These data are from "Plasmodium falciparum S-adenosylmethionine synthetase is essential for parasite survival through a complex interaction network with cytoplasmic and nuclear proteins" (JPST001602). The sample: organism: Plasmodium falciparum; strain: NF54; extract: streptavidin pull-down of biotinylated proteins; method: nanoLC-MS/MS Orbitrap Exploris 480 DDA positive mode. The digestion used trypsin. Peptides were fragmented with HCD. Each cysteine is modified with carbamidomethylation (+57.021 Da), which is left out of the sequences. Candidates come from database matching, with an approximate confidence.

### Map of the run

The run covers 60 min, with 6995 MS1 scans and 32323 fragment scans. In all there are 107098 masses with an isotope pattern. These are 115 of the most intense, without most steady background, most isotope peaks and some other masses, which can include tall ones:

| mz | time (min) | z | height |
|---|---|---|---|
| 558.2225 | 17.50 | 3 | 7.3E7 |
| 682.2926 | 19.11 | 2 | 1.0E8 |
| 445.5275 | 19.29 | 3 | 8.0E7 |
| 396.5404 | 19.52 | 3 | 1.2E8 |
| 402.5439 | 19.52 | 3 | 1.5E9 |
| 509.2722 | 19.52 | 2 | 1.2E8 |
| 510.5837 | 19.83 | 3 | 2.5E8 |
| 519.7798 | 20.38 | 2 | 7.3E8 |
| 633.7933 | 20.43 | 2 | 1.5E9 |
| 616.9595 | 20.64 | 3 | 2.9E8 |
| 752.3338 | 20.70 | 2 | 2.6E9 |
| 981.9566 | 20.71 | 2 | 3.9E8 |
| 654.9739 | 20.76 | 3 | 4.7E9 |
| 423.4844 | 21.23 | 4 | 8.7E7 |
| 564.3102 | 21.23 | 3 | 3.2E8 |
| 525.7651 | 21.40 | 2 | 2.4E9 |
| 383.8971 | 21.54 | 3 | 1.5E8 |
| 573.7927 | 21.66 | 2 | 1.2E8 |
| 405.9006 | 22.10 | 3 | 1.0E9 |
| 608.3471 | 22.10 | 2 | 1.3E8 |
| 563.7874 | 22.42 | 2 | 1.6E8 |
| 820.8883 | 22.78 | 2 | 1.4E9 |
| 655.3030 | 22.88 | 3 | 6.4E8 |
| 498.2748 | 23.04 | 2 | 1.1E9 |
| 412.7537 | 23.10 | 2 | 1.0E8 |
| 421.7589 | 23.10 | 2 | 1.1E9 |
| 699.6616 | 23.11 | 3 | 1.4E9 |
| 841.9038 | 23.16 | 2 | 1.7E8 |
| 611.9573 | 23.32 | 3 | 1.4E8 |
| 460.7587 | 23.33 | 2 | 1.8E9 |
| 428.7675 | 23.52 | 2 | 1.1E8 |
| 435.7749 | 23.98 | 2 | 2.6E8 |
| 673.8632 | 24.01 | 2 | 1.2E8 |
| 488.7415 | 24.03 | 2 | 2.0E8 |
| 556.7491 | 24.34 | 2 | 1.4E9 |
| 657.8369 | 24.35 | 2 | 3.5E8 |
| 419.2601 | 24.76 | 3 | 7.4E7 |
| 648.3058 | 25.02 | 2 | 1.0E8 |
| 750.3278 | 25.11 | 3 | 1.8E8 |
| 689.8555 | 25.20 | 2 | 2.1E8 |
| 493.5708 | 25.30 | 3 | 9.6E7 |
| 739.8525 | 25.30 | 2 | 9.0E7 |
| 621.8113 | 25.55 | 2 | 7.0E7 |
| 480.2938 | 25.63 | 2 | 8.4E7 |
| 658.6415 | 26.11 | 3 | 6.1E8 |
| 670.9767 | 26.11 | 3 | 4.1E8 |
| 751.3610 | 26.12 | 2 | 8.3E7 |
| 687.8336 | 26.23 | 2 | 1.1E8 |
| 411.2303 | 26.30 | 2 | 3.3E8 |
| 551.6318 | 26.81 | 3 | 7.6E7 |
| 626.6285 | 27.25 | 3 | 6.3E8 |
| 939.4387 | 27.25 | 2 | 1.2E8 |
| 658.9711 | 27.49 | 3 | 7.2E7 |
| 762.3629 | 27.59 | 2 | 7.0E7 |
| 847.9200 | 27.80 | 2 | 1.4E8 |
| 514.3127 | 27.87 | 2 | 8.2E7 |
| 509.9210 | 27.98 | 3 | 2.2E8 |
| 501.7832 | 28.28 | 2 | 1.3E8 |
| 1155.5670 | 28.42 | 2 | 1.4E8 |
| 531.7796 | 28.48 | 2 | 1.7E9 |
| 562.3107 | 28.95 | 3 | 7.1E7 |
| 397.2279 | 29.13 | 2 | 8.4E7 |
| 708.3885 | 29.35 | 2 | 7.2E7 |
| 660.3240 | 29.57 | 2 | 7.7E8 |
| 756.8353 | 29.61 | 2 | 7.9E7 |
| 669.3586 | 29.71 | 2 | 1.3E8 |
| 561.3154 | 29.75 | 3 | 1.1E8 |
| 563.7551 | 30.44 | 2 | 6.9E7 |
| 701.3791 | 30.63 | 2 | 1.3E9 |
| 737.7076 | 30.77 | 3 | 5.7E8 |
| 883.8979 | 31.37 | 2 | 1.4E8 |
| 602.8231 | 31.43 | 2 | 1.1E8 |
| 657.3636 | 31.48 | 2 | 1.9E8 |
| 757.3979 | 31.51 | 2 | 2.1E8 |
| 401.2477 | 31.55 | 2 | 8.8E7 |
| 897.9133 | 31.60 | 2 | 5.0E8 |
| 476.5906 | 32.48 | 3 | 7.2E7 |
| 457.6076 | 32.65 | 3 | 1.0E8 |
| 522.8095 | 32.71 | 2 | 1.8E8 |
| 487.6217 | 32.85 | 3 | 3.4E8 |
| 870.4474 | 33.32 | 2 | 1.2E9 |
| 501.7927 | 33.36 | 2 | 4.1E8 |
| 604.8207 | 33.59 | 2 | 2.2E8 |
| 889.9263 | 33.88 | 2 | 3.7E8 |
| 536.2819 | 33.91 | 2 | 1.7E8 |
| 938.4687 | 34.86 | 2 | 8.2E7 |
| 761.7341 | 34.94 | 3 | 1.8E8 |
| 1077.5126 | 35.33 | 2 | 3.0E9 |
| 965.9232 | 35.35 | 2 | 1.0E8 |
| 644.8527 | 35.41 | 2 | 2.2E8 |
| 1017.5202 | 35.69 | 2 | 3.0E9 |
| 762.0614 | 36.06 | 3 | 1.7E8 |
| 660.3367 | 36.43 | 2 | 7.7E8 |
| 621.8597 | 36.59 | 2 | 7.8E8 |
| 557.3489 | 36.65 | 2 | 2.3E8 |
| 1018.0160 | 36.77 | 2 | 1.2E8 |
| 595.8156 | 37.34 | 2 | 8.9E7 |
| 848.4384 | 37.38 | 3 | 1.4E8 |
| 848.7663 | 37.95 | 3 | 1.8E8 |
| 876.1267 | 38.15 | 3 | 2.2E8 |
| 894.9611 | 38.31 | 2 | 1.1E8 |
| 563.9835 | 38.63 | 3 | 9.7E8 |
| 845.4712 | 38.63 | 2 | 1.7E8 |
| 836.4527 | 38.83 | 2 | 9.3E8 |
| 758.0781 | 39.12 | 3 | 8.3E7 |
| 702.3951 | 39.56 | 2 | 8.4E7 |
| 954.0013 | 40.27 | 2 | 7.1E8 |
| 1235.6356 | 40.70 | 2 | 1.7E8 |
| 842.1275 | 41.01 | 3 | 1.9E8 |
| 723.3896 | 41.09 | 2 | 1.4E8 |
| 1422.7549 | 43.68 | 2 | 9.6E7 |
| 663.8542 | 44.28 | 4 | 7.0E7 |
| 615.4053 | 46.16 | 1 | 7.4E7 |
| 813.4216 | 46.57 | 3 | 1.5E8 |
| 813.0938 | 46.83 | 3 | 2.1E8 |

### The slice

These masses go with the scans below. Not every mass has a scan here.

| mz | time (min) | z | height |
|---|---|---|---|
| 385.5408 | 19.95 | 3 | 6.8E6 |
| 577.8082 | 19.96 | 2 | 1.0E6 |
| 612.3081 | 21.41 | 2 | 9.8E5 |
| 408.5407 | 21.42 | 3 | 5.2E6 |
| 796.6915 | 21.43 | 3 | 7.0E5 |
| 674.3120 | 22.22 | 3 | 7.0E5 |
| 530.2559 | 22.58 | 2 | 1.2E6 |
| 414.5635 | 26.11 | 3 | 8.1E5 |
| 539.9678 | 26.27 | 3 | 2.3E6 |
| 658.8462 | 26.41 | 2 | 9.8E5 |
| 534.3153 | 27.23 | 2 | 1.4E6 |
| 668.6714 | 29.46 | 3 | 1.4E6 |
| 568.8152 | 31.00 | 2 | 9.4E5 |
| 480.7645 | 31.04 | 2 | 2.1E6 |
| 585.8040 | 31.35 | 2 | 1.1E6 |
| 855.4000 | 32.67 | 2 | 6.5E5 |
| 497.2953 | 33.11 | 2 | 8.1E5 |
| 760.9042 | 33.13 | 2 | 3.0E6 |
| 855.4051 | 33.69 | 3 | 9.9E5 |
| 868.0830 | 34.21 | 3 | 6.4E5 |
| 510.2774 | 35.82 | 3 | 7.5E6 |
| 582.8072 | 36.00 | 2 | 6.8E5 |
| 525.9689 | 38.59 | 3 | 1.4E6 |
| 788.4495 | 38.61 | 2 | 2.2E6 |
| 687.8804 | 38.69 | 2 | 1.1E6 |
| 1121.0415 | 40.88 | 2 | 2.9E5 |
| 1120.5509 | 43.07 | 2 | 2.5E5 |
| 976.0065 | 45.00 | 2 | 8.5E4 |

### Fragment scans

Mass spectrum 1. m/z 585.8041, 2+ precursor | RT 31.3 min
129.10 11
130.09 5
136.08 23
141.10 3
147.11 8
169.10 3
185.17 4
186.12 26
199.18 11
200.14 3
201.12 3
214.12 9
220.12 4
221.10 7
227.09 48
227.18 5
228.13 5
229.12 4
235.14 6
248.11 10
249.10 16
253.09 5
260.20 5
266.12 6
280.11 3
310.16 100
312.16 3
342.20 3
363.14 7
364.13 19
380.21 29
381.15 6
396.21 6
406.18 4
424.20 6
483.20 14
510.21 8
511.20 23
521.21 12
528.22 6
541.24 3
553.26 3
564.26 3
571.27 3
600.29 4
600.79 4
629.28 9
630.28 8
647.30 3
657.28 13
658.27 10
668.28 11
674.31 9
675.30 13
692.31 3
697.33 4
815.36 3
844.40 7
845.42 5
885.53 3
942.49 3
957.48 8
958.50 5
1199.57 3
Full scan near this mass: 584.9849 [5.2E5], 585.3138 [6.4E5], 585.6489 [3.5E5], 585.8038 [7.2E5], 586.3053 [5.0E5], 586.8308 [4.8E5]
Peaks accounted for:
186.12  a2
136.08  Y immonium
129.10  y1-H2O
214.12  b2
957.48  y7
147.11  y1
844.40  y6
130.09  y1-NH3
260.20  y2
697.33  y5
Top hit: NVIFCNYLK
ID confidence: secure, 99%

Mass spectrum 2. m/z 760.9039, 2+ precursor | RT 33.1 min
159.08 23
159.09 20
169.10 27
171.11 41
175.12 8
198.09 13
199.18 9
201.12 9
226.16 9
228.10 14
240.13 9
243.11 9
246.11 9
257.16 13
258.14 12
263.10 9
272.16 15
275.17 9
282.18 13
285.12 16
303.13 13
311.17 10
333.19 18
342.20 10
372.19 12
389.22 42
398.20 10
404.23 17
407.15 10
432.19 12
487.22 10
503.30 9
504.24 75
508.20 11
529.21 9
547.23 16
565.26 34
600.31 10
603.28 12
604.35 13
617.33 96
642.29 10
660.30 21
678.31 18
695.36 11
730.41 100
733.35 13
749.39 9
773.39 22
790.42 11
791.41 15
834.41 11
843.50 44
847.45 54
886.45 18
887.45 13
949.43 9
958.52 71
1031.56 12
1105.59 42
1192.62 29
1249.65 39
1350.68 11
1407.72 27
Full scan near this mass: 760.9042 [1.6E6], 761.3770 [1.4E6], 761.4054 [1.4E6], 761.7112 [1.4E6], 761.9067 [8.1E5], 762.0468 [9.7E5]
Peaks accounted for:
730.41  y6
617.33  y5
504.24  y4
958.52  y8
843.50  y7
389.22  y3
1105.59  y9
171.11  b2
1249.65  y11
1192.62  y10
1407.72  y13
159.08  int GT
773.39  b8-H2O
660.30  b7-H2O
678.31  b7
272.16  b3
791.41  b8
228.10  int TGS-H2O
257.16  y2-H2O
303.13  int GTGS
258.14  y2-NH3
372.19  y3-NH3
695.36  y13-H2O++
1350.68  y12
600.31  y5-NH3
398.20  b5-H2O
342.20  int DII
487.22  y4-NH3
407.15  int GSFD
311.17  b4-H2O
275.17  y2
243.11  int NQ
263.10  int FD
246.11  int TGS
Top hit: IGTGSFDIIIDNQK
ID confidence: secure, 99%

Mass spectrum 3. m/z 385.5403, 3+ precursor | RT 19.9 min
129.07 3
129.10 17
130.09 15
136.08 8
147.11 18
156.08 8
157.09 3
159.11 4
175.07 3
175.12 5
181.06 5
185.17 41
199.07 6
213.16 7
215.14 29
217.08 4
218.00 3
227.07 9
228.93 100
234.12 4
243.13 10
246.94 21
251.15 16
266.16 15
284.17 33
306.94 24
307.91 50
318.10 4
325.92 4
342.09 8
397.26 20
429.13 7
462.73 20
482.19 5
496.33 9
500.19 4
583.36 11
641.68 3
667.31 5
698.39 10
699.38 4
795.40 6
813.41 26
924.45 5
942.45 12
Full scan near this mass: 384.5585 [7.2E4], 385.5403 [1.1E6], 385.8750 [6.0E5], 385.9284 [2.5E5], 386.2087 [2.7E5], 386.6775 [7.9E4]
Peaks accounted for:
185.17  a2
284.17  y2
813.41  y7
462.73  y8-H2O++
397.26  y3
147.11  y1
129.10  y1-H2O
130.09  y1-NH3
266.16  y2-H2O
942.45  y8
583.36  y5
698.39  y6
496.33  y4
213.16  b2
795.40  y7-H2O
924.45  y8-H2O
318.10  int DDS
Top hit: VLEDDSVLHK
ID confidence: secure, 99%

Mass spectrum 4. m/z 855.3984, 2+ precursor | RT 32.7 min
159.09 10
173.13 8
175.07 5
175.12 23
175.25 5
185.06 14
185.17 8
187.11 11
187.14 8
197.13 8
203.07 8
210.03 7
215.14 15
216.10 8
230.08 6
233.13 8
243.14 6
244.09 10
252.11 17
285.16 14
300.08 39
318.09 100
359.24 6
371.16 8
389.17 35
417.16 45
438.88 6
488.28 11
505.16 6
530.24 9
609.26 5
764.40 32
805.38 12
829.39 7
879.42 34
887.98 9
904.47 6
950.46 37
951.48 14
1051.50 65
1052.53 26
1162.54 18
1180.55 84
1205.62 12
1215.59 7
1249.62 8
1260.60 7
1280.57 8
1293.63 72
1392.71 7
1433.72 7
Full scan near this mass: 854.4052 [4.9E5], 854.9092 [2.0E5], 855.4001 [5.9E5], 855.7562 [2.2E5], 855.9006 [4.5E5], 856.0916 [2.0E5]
Peaks accounted for:
318.09  b3
1180.55  y10
1293.63  y11
1051.50  y9
417.16  b4
300.08  b3-H2O
950.46  y8
389.17  a4
879.42  y7
764.40  y6
175.12  y1
1162.54  y10-H2O
215.14  int IE-CO
185.06  b2-H2O
488.28  y4
530.24  b5
203.07  b2
1392.71  y12
243.14  int IE
359.24  y3
175.07  a2
Top hit: DSDVIETADFEEAIR
ID confidence: secure, 99%

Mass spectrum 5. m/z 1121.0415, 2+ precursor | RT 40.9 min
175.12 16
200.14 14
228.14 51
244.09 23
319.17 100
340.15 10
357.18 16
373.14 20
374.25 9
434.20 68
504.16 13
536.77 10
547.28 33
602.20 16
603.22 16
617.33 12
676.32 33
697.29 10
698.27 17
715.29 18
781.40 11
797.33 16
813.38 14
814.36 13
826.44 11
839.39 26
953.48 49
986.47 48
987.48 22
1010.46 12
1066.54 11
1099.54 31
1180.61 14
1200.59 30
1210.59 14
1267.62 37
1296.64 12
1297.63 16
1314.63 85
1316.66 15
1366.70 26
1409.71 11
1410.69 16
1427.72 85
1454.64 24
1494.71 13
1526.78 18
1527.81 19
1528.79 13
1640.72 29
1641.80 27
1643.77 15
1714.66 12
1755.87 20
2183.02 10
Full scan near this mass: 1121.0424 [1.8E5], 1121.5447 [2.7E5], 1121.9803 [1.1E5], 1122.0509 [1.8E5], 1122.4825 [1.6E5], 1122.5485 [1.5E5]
Peaks accounted for:
319.17  y3
1427.72  y12
1314.63  y11
434.20  y4
228.14  b2
986.47  y8
676.32  y6
547.28  y5
1099.54  y9
1200.59  y10
1641.80  y14
839.39  y7
244.09  int NE
1755.87  y15
373.14  int NEE
715.29  b6
1526.78  y13
698.27  b6-NH3
175.12  y1
357.18  b3
797.33  b7-NH3
1410.69  y12-NH3
1297.63  y11-NH3
200.14  a2
814.36  b7
1296.64  y11-H2O
1409.71  y12-H2O
697.29  b6-H2O
340.15  b3-NH3
Top hit: INEENDVINTLFYEIN[Deamidated]GSR
ID confidence: secure, 99%

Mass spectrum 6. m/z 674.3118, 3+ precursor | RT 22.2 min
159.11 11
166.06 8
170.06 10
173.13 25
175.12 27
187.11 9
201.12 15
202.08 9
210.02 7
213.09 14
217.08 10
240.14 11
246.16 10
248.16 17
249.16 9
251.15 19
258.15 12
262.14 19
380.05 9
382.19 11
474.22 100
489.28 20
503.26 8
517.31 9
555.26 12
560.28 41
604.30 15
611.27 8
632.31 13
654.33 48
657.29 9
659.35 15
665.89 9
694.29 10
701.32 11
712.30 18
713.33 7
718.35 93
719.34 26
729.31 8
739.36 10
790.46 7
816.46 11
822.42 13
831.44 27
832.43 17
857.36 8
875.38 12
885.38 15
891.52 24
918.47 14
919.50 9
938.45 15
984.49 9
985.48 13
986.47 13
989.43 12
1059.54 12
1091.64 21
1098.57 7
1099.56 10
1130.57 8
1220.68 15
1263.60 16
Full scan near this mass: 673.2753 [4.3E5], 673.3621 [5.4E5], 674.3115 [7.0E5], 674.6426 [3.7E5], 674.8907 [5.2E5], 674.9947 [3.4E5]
Peaks accounted for:
718.35  y6
831.44  y7
175.12  y1
489.28  y4
251.15  b2
712.30  b6
604.30  y5
918.47  y8
875.38  b7
989.43  b8
382.19  b3
701.32  y6-NH3
694.29  b6-H2O
857.36  b7-H2O
611.27  b5
Top hit: IHMNDTYNNSINDNSLR
ID confidence: secure, 99%
Further peaks fit a co-eluting peptide: KETVTAVLSTTAK (2+), giving b2 258.15, y8 790.46, y9 891.52, y11 1091.64, y12 1220.68

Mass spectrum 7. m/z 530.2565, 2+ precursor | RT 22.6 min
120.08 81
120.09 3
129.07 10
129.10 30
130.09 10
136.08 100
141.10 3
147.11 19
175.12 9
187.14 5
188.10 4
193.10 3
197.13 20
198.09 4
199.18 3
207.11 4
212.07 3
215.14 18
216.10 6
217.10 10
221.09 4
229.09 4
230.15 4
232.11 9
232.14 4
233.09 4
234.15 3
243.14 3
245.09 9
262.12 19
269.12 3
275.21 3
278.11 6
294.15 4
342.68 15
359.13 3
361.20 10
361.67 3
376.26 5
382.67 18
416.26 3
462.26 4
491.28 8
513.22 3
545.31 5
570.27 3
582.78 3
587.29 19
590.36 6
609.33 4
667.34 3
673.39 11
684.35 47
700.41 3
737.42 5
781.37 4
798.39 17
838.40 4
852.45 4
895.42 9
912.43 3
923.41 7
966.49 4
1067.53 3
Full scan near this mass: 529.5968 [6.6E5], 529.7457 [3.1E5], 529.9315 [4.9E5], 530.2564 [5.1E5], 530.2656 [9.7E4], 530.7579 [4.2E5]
Peaks accounted for:
120.08  F immonium
684.35  y5
262.12  b2
587.29  y4
798.39  y6
342.68  y5++
361.20  y2
175.12  y1
245.09  b2-NH3
294.15  y4++
912.43  y7
570.27  b5
359.13  b3-NH3
Top hit: FNNPPEWR
ID confidence: secure, 99%
Further peaks fit a co-eluting peptide: EIYNTNDFVDTKK (3+), giving y1 147.11, b2 243.14, y2 275.21, y3 376.26, y4 491.28, y6 737.42, y7 852.45, y8 966.49

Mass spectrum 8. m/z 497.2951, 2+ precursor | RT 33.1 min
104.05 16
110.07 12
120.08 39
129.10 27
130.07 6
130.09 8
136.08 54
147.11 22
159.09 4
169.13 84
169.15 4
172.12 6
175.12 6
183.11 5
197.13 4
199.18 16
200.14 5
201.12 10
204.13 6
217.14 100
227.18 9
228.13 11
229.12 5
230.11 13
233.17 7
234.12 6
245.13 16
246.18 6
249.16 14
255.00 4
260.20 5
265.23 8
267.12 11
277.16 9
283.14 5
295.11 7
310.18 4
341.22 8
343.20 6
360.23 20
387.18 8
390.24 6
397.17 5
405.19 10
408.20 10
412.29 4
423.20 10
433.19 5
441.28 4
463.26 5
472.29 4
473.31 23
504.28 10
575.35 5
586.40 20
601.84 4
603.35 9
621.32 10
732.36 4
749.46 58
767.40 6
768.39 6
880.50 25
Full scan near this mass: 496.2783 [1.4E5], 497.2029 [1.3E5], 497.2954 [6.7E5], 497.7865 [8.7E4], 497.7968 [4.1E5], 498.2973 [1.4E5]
Peaks accounted for:
217.14  a2
749.46  y6
136.08  Y immonium
129.10  y1-H2O
880.50  y7
473.31  y4
147.11  y1
586.40  y5
360.23  y3
245.13  b2
104.05  M immonium
199.18  int LL-CO
249.16  int YL-CO
228.13  int LN
267.12  int MY-CO
504.28  int YLLN
408.20  b3
227.18  int LL
277.16  int YL
130.09  y1-NH3
341.22  int LLN
295.11  int MY
246.18  y2
343.20  y3-NH3
200.14  int LN-CO
Top hit: IMYLLNVK
ID confidence: secure, 99%

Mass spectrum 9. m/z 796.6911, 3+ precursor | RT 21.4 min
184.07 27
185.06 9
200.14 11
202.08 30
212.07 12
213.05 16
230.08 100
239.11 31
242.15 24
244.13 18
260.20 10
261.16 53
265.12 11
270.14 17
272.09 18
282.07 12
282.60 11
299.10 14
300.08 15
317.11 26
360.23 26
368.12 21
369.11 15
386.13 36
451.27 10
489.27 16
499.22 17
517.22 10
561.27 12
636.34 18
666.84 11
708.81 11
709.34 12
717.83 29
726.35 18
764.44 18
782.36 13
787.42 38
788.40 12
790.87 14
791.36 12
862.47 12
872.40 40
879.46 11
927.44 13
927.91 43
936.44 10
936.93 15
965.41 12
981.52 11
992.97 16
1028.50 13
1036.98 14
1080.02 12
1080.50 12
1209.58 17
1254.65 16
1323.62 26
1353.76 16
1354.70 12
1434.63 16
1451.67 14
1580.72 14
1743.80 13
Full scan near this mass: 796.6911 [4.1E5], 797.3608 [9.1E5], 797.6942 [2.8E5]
Peaks accounted for:
230.08  b2
261.16  y2
927.91  y15-NH3++
872.40  y14++
386.13  b4-H2O
202.08  a2
717.83  y12-NH3++
317.11  b3
360.23  y3
1323.62  y11
242.15  int LQ
244.13  y2-NH3
726.35  y12++
764.44  y6
636.34  y5
1209.58  y10
499.22  b5-H2O
489.27  y4
1434.63  y12-NH3
213.05  b2-NH3
992.97  y16++
300.08  b3-NH3
1580.72  y13
1451.67  y12
299.10  b3-H2O
790.87  y13++
782.36  y13-NH3++
1743.80  y14
927.44  y15-H2O++
212.07  b2-H2O
1080.02  y18++
879.46  y7
936.44  y15++
517.22  b5
Top hit: NDSSLQYEQNNDTDKFEVNK
ID confidence: secure, 99%

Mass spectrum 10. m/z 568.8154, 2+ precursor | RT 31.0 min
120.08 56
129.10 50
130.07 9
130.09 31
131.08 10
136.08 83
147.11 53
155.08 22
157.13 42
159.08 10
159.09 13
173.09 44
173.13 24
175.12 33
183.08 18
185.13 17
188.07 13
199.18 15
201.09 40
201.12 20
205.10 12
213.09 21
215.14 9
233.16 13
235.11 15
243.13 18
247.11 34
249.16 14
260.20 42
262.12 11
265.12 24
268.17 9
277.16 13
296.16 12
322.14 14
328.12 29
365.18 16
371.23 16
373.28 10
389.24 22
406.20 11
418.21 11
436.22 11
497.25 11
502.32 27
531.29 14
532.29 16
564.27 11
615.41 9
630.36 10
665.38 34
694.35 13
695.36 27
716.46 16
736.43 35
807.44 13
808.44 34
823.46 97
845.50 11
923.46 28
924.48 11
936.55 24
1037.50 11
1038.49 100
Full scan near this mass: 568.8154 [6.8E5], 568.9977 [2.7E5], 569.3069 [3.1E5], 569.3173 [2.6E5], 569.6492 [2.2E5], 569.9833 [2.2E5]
Peaks accounted for:
823.46  y7
136.08  Y immonium
147.11  y1
129.10  y1-H2O
173.09  a2
260.20  y2
201.09  b2
736.43  y6
665.38  y5
130.09  y1-NH3
502.32  y4
936.55  y8
389.24  y3
183.08  b2-H2O
371.23  y3-H2O
322.14  int SAY
296.16  b3-H2O
406.20  int YIE
Top hit: EAISAYIELK
ID confidence: secure, 99%

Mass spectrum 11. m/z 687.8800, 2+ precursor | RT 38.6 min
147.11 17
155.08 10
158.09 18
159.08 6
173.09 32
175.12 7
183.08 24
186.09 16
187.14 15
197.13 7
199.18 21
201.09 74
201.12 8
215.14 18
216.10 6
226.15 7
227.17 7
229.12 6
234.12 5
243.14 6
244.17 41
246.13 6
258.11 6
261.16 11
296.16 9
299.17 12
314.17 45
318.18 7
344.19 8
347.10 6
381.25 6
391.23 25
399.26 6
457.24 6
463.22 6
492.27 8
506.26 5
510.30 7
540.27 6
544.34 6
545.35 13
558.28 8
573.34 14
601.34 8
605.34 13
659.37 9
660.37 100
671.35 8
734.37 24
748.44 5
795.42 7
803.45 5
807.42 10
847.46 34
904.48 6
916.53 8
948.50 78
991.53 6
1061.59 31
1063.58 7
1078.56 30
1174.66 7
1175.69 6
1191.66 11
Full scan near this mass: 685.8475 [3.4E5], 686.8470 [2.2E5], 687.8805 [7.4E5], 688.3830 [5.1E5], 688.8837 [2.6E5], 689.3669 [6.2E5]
Peaks accounted for:
948.50  y8
201.09  b2
314.17  b3
244.17  y2
847.46  y7
173.09  a2
1061.59  y9
391.23  y3
183.08  b2-H2O
734.37  y6
199.18  int LI-CO
215.14  int IT
147.11  y1
187.14  int IT-CO
296.16  b3-H2O
201.12  int EV-CO
510.30  b5-H2O
1174.66  y10
197.13  int IT-H2O
226.15  y2-H2O
227.17  int LI
243.14  int LE
229.12  int EV
399.26  int ALIT
506.26  y4
Top hit: EALITLEVDFPK
ID confidence: secure, 99%

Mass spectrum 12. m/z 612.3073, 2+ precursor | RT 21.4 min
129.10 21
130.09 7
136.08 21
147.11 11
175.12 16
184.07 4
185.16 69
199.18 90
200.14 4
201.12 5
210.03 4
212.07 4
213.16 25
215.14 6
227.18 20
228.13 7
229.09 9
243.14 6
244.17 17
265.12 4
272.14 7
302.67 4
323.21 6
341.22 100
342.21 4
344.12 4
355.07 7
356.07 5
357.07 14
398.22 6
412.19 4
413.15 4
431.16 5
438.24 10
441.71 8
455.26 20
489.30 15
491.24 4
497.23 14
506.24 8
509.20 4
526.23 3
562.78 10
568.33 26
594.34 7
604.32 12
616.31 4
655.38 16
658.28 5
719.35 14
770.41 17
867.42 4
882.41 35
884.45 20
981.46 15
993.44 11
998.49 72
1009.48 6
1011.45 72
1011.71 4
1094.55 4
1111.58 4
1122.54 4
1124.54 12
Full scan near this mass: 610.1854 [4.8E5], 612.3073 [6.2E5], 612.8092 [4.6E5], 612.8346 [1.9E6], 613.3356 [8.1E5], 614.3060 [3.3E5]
Peaks accounted for:
1011.45  y7
185.16  a2
882.41  y6
213.16  b2
136.08  Y immonium
175.12  y1
489.30  y3
497.23  y7-H2O++
719.35  y5
1124.54  y8
604.32  y4
993.44  y7-H2O
562.78  y8++
441.71  y6++
506.24  y7++
302.67  y4++
Top hit: VIEYDDKWR
ID confidence: secure, 99%
Further peaks fit a co-eluting peptide: LINNDSINPPK (2+), giving y1 147.11, b2 227.18, y2 244.17, b3 341.22, b4 455.26, y6 655.38, b7 770.41, b8 884.45, y9 998.49, y10 1111.58

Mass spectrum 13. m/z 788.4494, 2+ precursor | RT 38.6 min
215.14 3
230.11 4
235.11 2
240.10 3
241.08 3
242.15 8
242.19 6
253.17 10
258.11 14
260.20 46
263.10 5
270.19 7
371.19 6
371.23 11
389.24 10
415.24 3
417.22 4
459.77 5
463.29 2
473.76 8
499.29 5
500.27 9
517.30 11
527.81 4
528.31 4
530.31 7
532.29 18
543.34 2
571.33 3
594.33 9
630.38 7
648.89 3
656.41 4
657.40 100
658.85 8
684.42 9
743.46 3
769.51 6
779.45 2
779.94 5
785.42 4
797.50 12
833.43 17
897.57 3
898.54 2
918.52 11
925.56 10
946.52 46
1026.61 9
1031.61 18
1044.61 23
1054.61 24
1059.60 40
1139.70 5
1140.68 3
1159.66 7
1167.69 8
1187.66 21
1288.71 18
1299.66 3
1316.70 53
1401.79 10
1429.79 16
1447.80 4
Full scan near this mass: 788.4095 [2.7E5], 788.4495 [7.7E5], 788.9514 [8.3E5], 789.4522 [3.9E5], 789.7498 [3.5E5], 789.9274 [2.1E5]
Peaks accounted for:
657.40  y11++
1316.70  b11
260.20  y2
946.52  b8
1059.60  b9
1044.61  y9
1187.66  b10
1288.71  a11
1031.61  a9
532.29  b4
833.43  b7
1429.79  b12
258.11  int QE
918.52  a8
517.30  y4
371.23  y3-H2O
1401.79  a12
389.24  y3
500.27  y4-NH3
594.33  b10++
242.15  int IQ
473.76  b8++
658.85  b11++
530.31  b9++
630.38  y5
1159.66  a10
270.19  int LR
242.19  y2-H2O
263.10  b2
779.94  precursor-NH3++
499.29  y4-H2O
417.22  b7++
230.11  int QE-CO
648.89  y11-NH3++
743.46  y6
415.24  int PGFI
240.10  int QE-H2O
235.11  a2
779.45  precursor-H2O++
Top hit: FDLRPGFIIQELK
ID confidence: secure, 99%

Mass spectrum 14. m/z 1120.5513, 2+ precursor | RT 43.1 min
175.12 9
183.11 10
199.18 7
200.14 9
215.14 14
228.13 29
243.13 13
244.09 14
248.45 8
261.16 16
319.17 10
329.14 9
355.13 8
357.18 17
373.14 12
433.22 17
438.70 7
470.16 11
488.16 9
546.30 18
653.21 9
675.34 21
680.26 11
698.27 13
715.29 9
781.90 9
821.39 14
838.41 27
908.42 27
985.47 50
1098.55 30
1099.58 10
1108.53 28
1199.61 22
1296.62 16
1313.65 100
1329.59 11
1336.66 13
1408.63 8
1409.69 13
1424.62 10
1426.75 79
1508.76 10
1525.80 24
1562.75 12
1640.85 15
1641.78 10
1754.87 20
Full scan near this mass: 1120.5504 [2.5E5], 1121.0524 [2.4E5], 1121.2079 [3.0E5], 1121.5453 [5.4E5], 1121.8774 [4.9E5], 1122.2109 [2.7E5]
Against scan 5, this peptide measures about 0.98 Da lighter. Recurring here: that scan's b2, b3, b6, y1 and y3. Moved by the same mass: scan 5's y4 to 433.22, y5 to 546.30, y6 to 675.34, y7 to 838.41, y8 to 985.47.
Peaks accounted for:
1313.65  y11
1426.75  y12
985.47  y8
1098.55  y9
228.13  b2
838.41  y7
1525.80  y13
1199.61  y10
675.34  y6
1754.87  y15
546.30  y5
433.22  y4
357.18  b3
261.16  int LF
1296.62  y11-NH3
1640.85  y14
244.09  int NE
821.39  y7-NH3
698.27  b6-NH3
1409.69  y12-NH3
243.13  int EI
373.14  int NEE
319.17  y3
1508.76  y13-NH3
200.14  a2
715.29  b6
329.14  int NDV
488.16  int EEND
175.12  y1
355.13  int NEE-H2O
Top hit: INEENDVINTLFYEINGSR
ID confidence: secure, 99%

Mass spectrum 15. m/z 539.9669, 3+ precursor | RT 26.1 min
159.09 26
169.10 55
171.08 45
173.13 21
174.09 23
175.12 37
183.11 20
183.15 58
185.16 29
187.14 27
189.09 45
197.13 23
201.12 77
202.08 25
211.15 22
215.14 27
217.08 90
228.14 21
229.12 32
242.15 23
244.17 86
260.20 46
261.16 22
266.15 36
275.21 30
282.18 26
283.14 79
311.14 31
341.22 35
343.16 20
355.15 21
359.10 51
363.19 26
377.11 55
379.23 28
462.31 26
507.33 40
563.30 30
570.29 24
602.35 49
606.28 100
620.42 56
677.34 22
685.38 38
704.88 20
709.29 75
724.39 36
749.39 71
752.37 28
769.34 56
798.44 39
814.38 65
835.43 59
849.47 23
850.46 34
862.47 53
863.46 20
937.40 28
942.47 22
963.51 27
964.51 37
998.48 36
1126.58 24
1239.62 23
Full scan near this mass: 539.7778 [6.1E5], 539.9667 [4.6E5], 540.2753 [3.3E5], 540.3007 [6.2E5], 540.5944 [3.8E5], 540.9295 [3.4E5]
Peaks accounted for:
835.43  y8
620.42  b6
507.33  b5
998.48  y9
563.30  y5
363.19  y3
677.34  y6
Top hit: KLPPALYGTNSLTDK
ID confidence: probable, 90%

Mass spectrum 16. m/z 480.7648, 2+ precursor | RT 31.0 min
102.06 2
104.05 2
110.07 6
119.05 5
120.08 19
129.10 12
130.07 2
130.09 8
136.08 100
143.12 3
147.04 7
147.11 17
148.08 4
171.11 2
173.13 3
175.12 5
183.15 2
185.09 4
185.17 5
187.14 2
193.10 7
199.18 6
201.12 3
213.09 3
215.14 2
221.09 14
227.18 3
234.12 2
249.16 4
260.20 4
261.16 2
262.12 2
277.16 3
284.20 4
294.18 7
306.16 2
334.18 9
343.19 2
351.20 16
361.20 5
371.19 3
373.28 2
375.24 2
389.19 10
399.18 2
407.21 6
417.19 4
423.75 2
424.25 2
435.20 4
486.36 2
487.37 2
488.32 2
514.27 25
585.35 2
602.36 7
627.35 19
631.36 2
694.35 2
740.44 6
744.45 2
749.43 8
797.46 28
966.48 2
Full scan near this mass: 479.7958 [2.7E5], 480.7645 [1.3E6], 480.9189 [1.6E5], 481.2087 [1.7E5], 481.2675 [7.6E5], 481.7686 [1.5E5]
Peaks accounted for:
136.08  Y immonium
797.46  y7
514.27  y4
120.08  F immonium
627.35  y5
147.11  y1
351.20  y3
221.09  b2
129.10  y1-H2O
334.18  b3
130.09  y1-NH3
294.18  y2
193.10  a2
740.44  y6
199.18  int II-CO
284.20  int GII
143.12  int GI-CO
277.16  y2-NH3
227.18  int II
171.11  int GI
Top hit: YGIIYGFK
ID confidence: secure, 99%

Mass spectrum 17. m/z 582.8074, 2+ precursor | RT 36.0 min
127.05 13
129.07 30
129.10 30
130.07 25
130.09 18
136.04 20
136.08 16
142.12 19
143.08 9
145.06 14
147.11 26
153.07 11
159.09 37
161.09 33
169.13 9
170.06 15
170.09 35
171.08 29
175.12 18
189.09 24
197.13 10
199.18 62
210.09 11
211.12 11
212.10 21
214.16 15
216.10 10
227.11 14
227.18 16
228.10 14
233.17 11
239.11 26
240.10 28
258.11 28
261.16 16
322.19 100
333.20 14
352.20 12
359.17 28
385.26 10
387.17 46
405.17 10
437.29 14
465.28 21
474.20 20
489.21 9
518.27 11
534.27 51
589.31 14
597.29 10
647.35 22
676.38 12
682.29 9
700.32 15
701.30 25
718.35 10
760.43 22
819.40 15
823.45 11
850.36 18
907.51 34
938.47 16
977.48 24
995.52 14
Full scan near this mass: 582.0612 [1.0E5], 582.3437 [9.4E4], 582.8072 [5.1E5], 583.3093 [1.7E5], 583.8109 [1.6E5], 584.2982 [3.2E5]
Peaks accounted for:
322.19  y2
534.27  y4
387.17  b3-H2O
907.51  y7
240.10  b2-H2O
258.11  b2
760.43  y6
647.35  y5
175.12  y1
518.27  b4
405.17  b3
Top hit: EQFLIPDFR
ID confidence: secure, 99%

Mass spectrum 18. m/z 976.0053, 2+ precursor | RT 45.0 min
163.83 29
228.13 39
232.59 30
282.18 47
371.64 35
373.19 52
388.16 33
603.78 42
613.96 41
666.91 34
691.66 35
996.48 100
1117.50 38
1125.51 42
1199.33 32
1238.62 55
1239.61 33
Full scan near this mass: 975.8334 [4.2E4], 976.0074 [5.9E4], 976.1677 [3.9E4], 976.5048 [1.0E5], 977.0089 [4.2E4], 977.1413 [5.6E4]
Peaks accounted for:
996.48  y8
1238.62  y10
373.19  b3
1125.51  y9
Top hit: VLCLNILEPFQDFNTK
ID confidence: probable, 90%

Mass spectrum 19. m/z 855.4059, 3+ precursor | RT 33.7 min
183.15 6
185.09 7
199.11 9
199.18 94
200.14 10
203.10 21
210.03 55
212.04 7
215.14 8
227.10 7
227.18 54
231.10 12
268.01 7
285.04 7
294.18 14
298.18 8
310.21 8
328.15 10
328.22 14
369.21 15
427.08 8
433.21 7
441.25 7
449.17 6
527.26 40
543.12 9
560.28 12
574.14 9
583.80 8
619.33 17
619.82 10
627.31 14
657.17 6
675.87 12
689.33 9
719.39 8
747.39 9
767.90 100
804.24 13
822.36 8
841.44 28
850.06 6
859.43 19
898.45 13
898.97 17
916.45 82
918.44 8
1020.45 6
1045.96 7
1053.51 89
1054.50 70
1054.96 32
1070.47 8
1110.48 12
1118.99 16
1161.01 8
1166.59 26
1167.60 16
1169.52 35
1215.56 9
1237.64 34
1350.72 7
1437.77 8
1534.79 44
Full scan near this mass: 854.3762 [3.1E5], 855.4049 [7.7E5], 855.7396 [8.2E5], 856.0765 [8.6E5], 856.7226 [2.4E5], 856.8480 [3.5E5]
Peaks accounted for: none made
Top hit: unassigned

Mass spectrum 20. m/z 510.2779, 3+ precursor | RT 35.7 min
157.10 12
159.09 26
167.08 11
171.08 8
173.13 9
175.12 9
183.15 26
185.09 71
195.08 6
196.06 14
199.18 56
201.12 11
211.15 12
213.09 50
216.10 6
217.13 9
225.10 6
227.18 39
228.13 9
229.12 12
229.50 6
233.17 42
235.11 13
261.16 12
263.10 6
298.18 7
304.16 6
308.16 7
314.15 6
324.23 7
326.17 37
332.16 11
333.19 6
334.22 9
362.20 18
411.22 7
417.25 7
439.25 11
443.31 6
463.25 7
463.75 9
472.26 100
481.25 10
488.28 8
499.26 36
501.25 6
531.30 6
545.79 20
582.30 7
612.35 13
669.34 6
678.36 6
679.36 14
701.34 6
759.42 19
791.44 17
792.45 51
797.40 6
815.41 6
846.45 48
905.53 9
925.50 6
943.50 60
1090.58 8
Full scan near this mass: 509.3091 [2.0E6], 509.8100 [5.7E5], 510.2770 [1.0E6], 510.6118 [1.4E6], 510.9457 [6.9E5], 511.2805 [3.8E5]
Peaks accounted for:
472.26  y8++
185.09  a2
943.50  y8
199.18  int IL-CO
213.09  b2
846.45  y7
233.17  int LF-CO
227.18  int IL
326.17  b3
499.26  y4
183.15  int PI-CO
545.79  y9++
759.42  y6
362.20  y3
612.35  y5
235.11  int SF
261.16  int LF
211.15  int PI
332.16  int FPS
481.25  y4-H2O
1090.58  y9
308.16  b3-H2O
463.25  y8-H2O++
324.23  int PIL
298.18  a3
669.34  int PSFIHS
225.10  int HS
216.10  int SQ
925.50  y8-H2O
314.15  int FPS-H2O
195.08  b2-H2O
Top hit: DPILFPSFIHSQK
ID confidence: secure, 99%

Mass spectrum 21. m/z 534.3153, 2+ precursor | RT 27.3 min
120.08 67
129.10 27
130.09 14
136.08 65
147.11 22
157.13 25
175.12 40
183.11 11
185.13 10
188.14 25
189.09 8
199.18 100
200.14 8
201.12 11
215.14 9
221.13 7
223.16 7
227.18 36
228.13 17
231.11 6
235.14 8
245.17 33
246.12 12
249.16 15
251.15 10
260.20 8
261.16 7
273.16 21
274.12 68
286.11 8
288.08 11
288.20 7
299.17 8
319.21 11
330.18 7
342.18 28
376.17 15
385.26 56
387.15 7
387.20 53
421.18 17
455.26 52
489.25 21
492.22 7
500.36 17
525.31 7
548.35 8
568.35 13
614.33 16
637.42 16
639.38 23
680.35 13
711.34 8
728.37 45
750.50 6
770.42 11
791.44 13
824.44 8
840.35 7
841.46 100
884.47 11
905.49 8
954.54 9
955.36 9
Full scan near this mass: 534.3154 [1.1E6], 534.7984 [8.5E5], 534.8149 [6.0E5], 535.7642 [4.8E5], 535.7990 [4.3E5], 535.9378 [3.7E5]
Peaks accounted for:
199.18  a2
841.46  y7
385.26  y3
728.37  y6
175.12  y1
227.18  b2
614.33  y5
568.35  b5
954.54  y8
711.34  y6-NH3
824.44  y7-NH3
288.20  y2
525.31  precursor-H2O++
Top hit: LILNNDPIR
ID confidence: secure, 99%
Further peaks fit a co-eluting peptide: ALNMAIPGGPK (2+), giving y1 147.11, b2 185.13, b3 299.17, y5 455.26, y7 639.38, y8 770.42, y9 884.47

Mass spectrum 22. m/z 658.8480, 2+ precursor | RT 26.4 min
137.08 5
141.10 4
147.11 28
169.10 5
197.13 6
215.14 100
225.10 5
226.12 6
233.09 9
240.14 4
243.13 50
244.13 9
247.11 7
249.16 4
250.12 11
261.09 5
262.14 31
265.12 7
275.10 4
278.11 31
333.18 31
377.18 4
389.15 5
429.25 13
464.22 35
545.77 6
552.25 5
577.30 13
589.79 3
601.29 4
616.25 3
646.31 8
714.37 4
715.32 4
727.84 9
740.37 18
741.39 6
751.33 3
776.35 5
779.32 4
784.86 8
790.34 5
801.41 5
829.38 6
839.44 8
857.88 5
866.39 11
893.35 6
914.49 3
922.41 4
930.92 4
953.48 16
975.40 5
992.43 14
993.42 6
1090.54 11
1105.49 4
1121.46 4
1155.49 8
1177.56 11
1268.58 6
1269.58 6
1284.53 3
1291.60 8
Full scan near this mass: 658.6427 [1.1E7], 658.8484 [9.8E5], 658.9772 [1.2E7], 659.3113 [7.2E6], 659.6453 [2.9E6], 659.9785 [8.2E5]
Peaks accounted for:
147.11  y1
429.25  y5
801.41  y9
169.10  b2
240.14  b3
141.10  a2
714.37  y8
601.29  y7
914.49  y10
Top hit: APAYISIGDPGAGK
ID confidence: probable, 90%
Further peaks fit a co-eluting peptide: LEYNYNSHNVYIMADK (3+), giving b2 243.13, y2 262.14, y3 333.18, y4 464.22, y5 577.30, y6 740.37, y7 839.44, y8 953.48, y9 1090.54, y10 1177.56, y11 1291.60

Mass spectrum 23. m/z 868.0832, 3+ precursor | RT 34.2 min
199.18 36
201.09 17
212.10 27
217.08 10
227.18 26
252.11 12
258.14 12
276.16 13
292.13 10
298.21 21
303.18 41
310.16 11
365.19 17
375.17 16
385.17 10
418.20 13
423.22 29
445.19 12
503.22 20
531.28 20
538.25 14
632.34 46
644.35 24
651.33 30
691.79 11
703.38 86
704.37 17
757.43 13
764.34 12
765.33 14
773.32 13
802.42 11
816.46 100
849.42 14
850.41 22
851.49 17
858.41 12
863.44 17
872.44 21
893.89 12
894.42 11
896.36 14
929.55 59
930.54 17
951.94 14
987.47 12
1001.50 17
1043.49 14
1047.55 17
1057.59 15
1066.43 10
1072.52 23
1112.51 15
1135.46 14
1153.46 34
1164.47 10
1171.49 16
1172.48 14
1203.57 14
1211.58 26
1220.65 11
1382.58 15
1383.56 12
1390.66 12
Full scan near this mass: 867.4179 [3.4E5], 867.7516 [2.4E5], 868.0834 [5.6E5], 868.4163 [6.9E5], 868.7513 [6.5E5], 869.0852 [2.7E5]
Peaks accounted for:
816.46  y8
703.38  y7
929.55  y9
632.34  y6
303.18  y3
199.18  int IL-CO
1153.46  b10-H2O
212.10  int PN
227.18  int IL
298.21  int ILA
531.28  y5
503.22  int PNYQ
201.09  b2
375.17  int PNY
1171.49  b10
1382.58  b12
1057.59  y10
896.36  b7
765.33  b6
773.32  b13++
418.20  y4
893.89  b15++
691.79  b12++
1220.65  y11
1066.43  b9-H2O
292.13  int YQ
Top hit: EAYYTHMSTSPNYQILATLDAGR
ID confidence: secure, 99%

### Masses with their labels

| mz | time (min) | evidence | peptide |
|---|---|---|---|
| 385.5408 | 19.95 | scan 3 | VLEDDSVLHK |
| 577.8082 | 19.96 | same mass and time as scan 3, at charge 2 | VLEDDSVLHK |
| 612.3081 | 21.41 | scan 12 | VIEYDDKWR |
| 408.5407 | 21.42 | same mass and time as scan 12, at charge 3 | VIEYDDKWR |
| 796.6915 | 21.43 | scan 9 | NDSSLQYEQNNDTDKFEVNK |
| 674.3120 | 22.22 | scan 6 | IHMNDTYNNSINDNSLR |
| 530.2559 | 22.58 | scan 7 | FNNPPEWR |
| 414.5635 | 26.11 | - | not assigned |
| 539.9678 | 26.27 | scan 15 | KLPPALYGTNSLTDK |
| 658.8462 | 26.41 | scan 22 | APAYISIGDPGAGK |
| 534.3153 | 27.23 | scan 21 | LILNNDPIR |
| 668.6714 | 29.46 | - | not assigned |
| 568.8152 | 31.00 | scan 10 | EAISAYIELK |
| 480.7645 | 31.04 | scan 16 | YGIIYGFK |
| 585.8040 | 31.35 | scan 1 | NVIFCNYLK |
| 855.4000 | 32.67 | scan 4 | DSDVIETADFEEAIR |
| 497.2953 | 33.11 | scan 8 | IMYLLNVK |
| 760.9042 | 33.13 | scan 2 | IGTGSFDIIIDNQK |
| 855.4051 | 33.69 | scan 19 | not assigned |
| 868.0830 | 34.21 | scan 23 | EAYYTHMSTSPNYQILATLDAGR |
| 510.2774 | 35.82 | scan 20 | DPILFPSFIHSQK |
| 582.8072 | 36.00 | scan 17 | EQFLIPDFR |
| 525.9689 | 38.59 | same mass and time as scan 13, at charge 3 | FDLRPGFIIQELK |
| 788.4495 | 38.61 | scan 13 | FDLRPGFIIQELK |
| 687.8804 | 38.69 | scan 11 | EALITLEVDFPK |
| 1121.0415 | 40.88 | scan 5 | INEENDVINTLFYEIN[Deamidated]GSR |
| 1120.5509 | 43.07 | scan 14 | INEENDVINTLFYEINGSR |
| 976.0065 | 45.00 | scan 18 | VLCLNILEPFQDFNTK |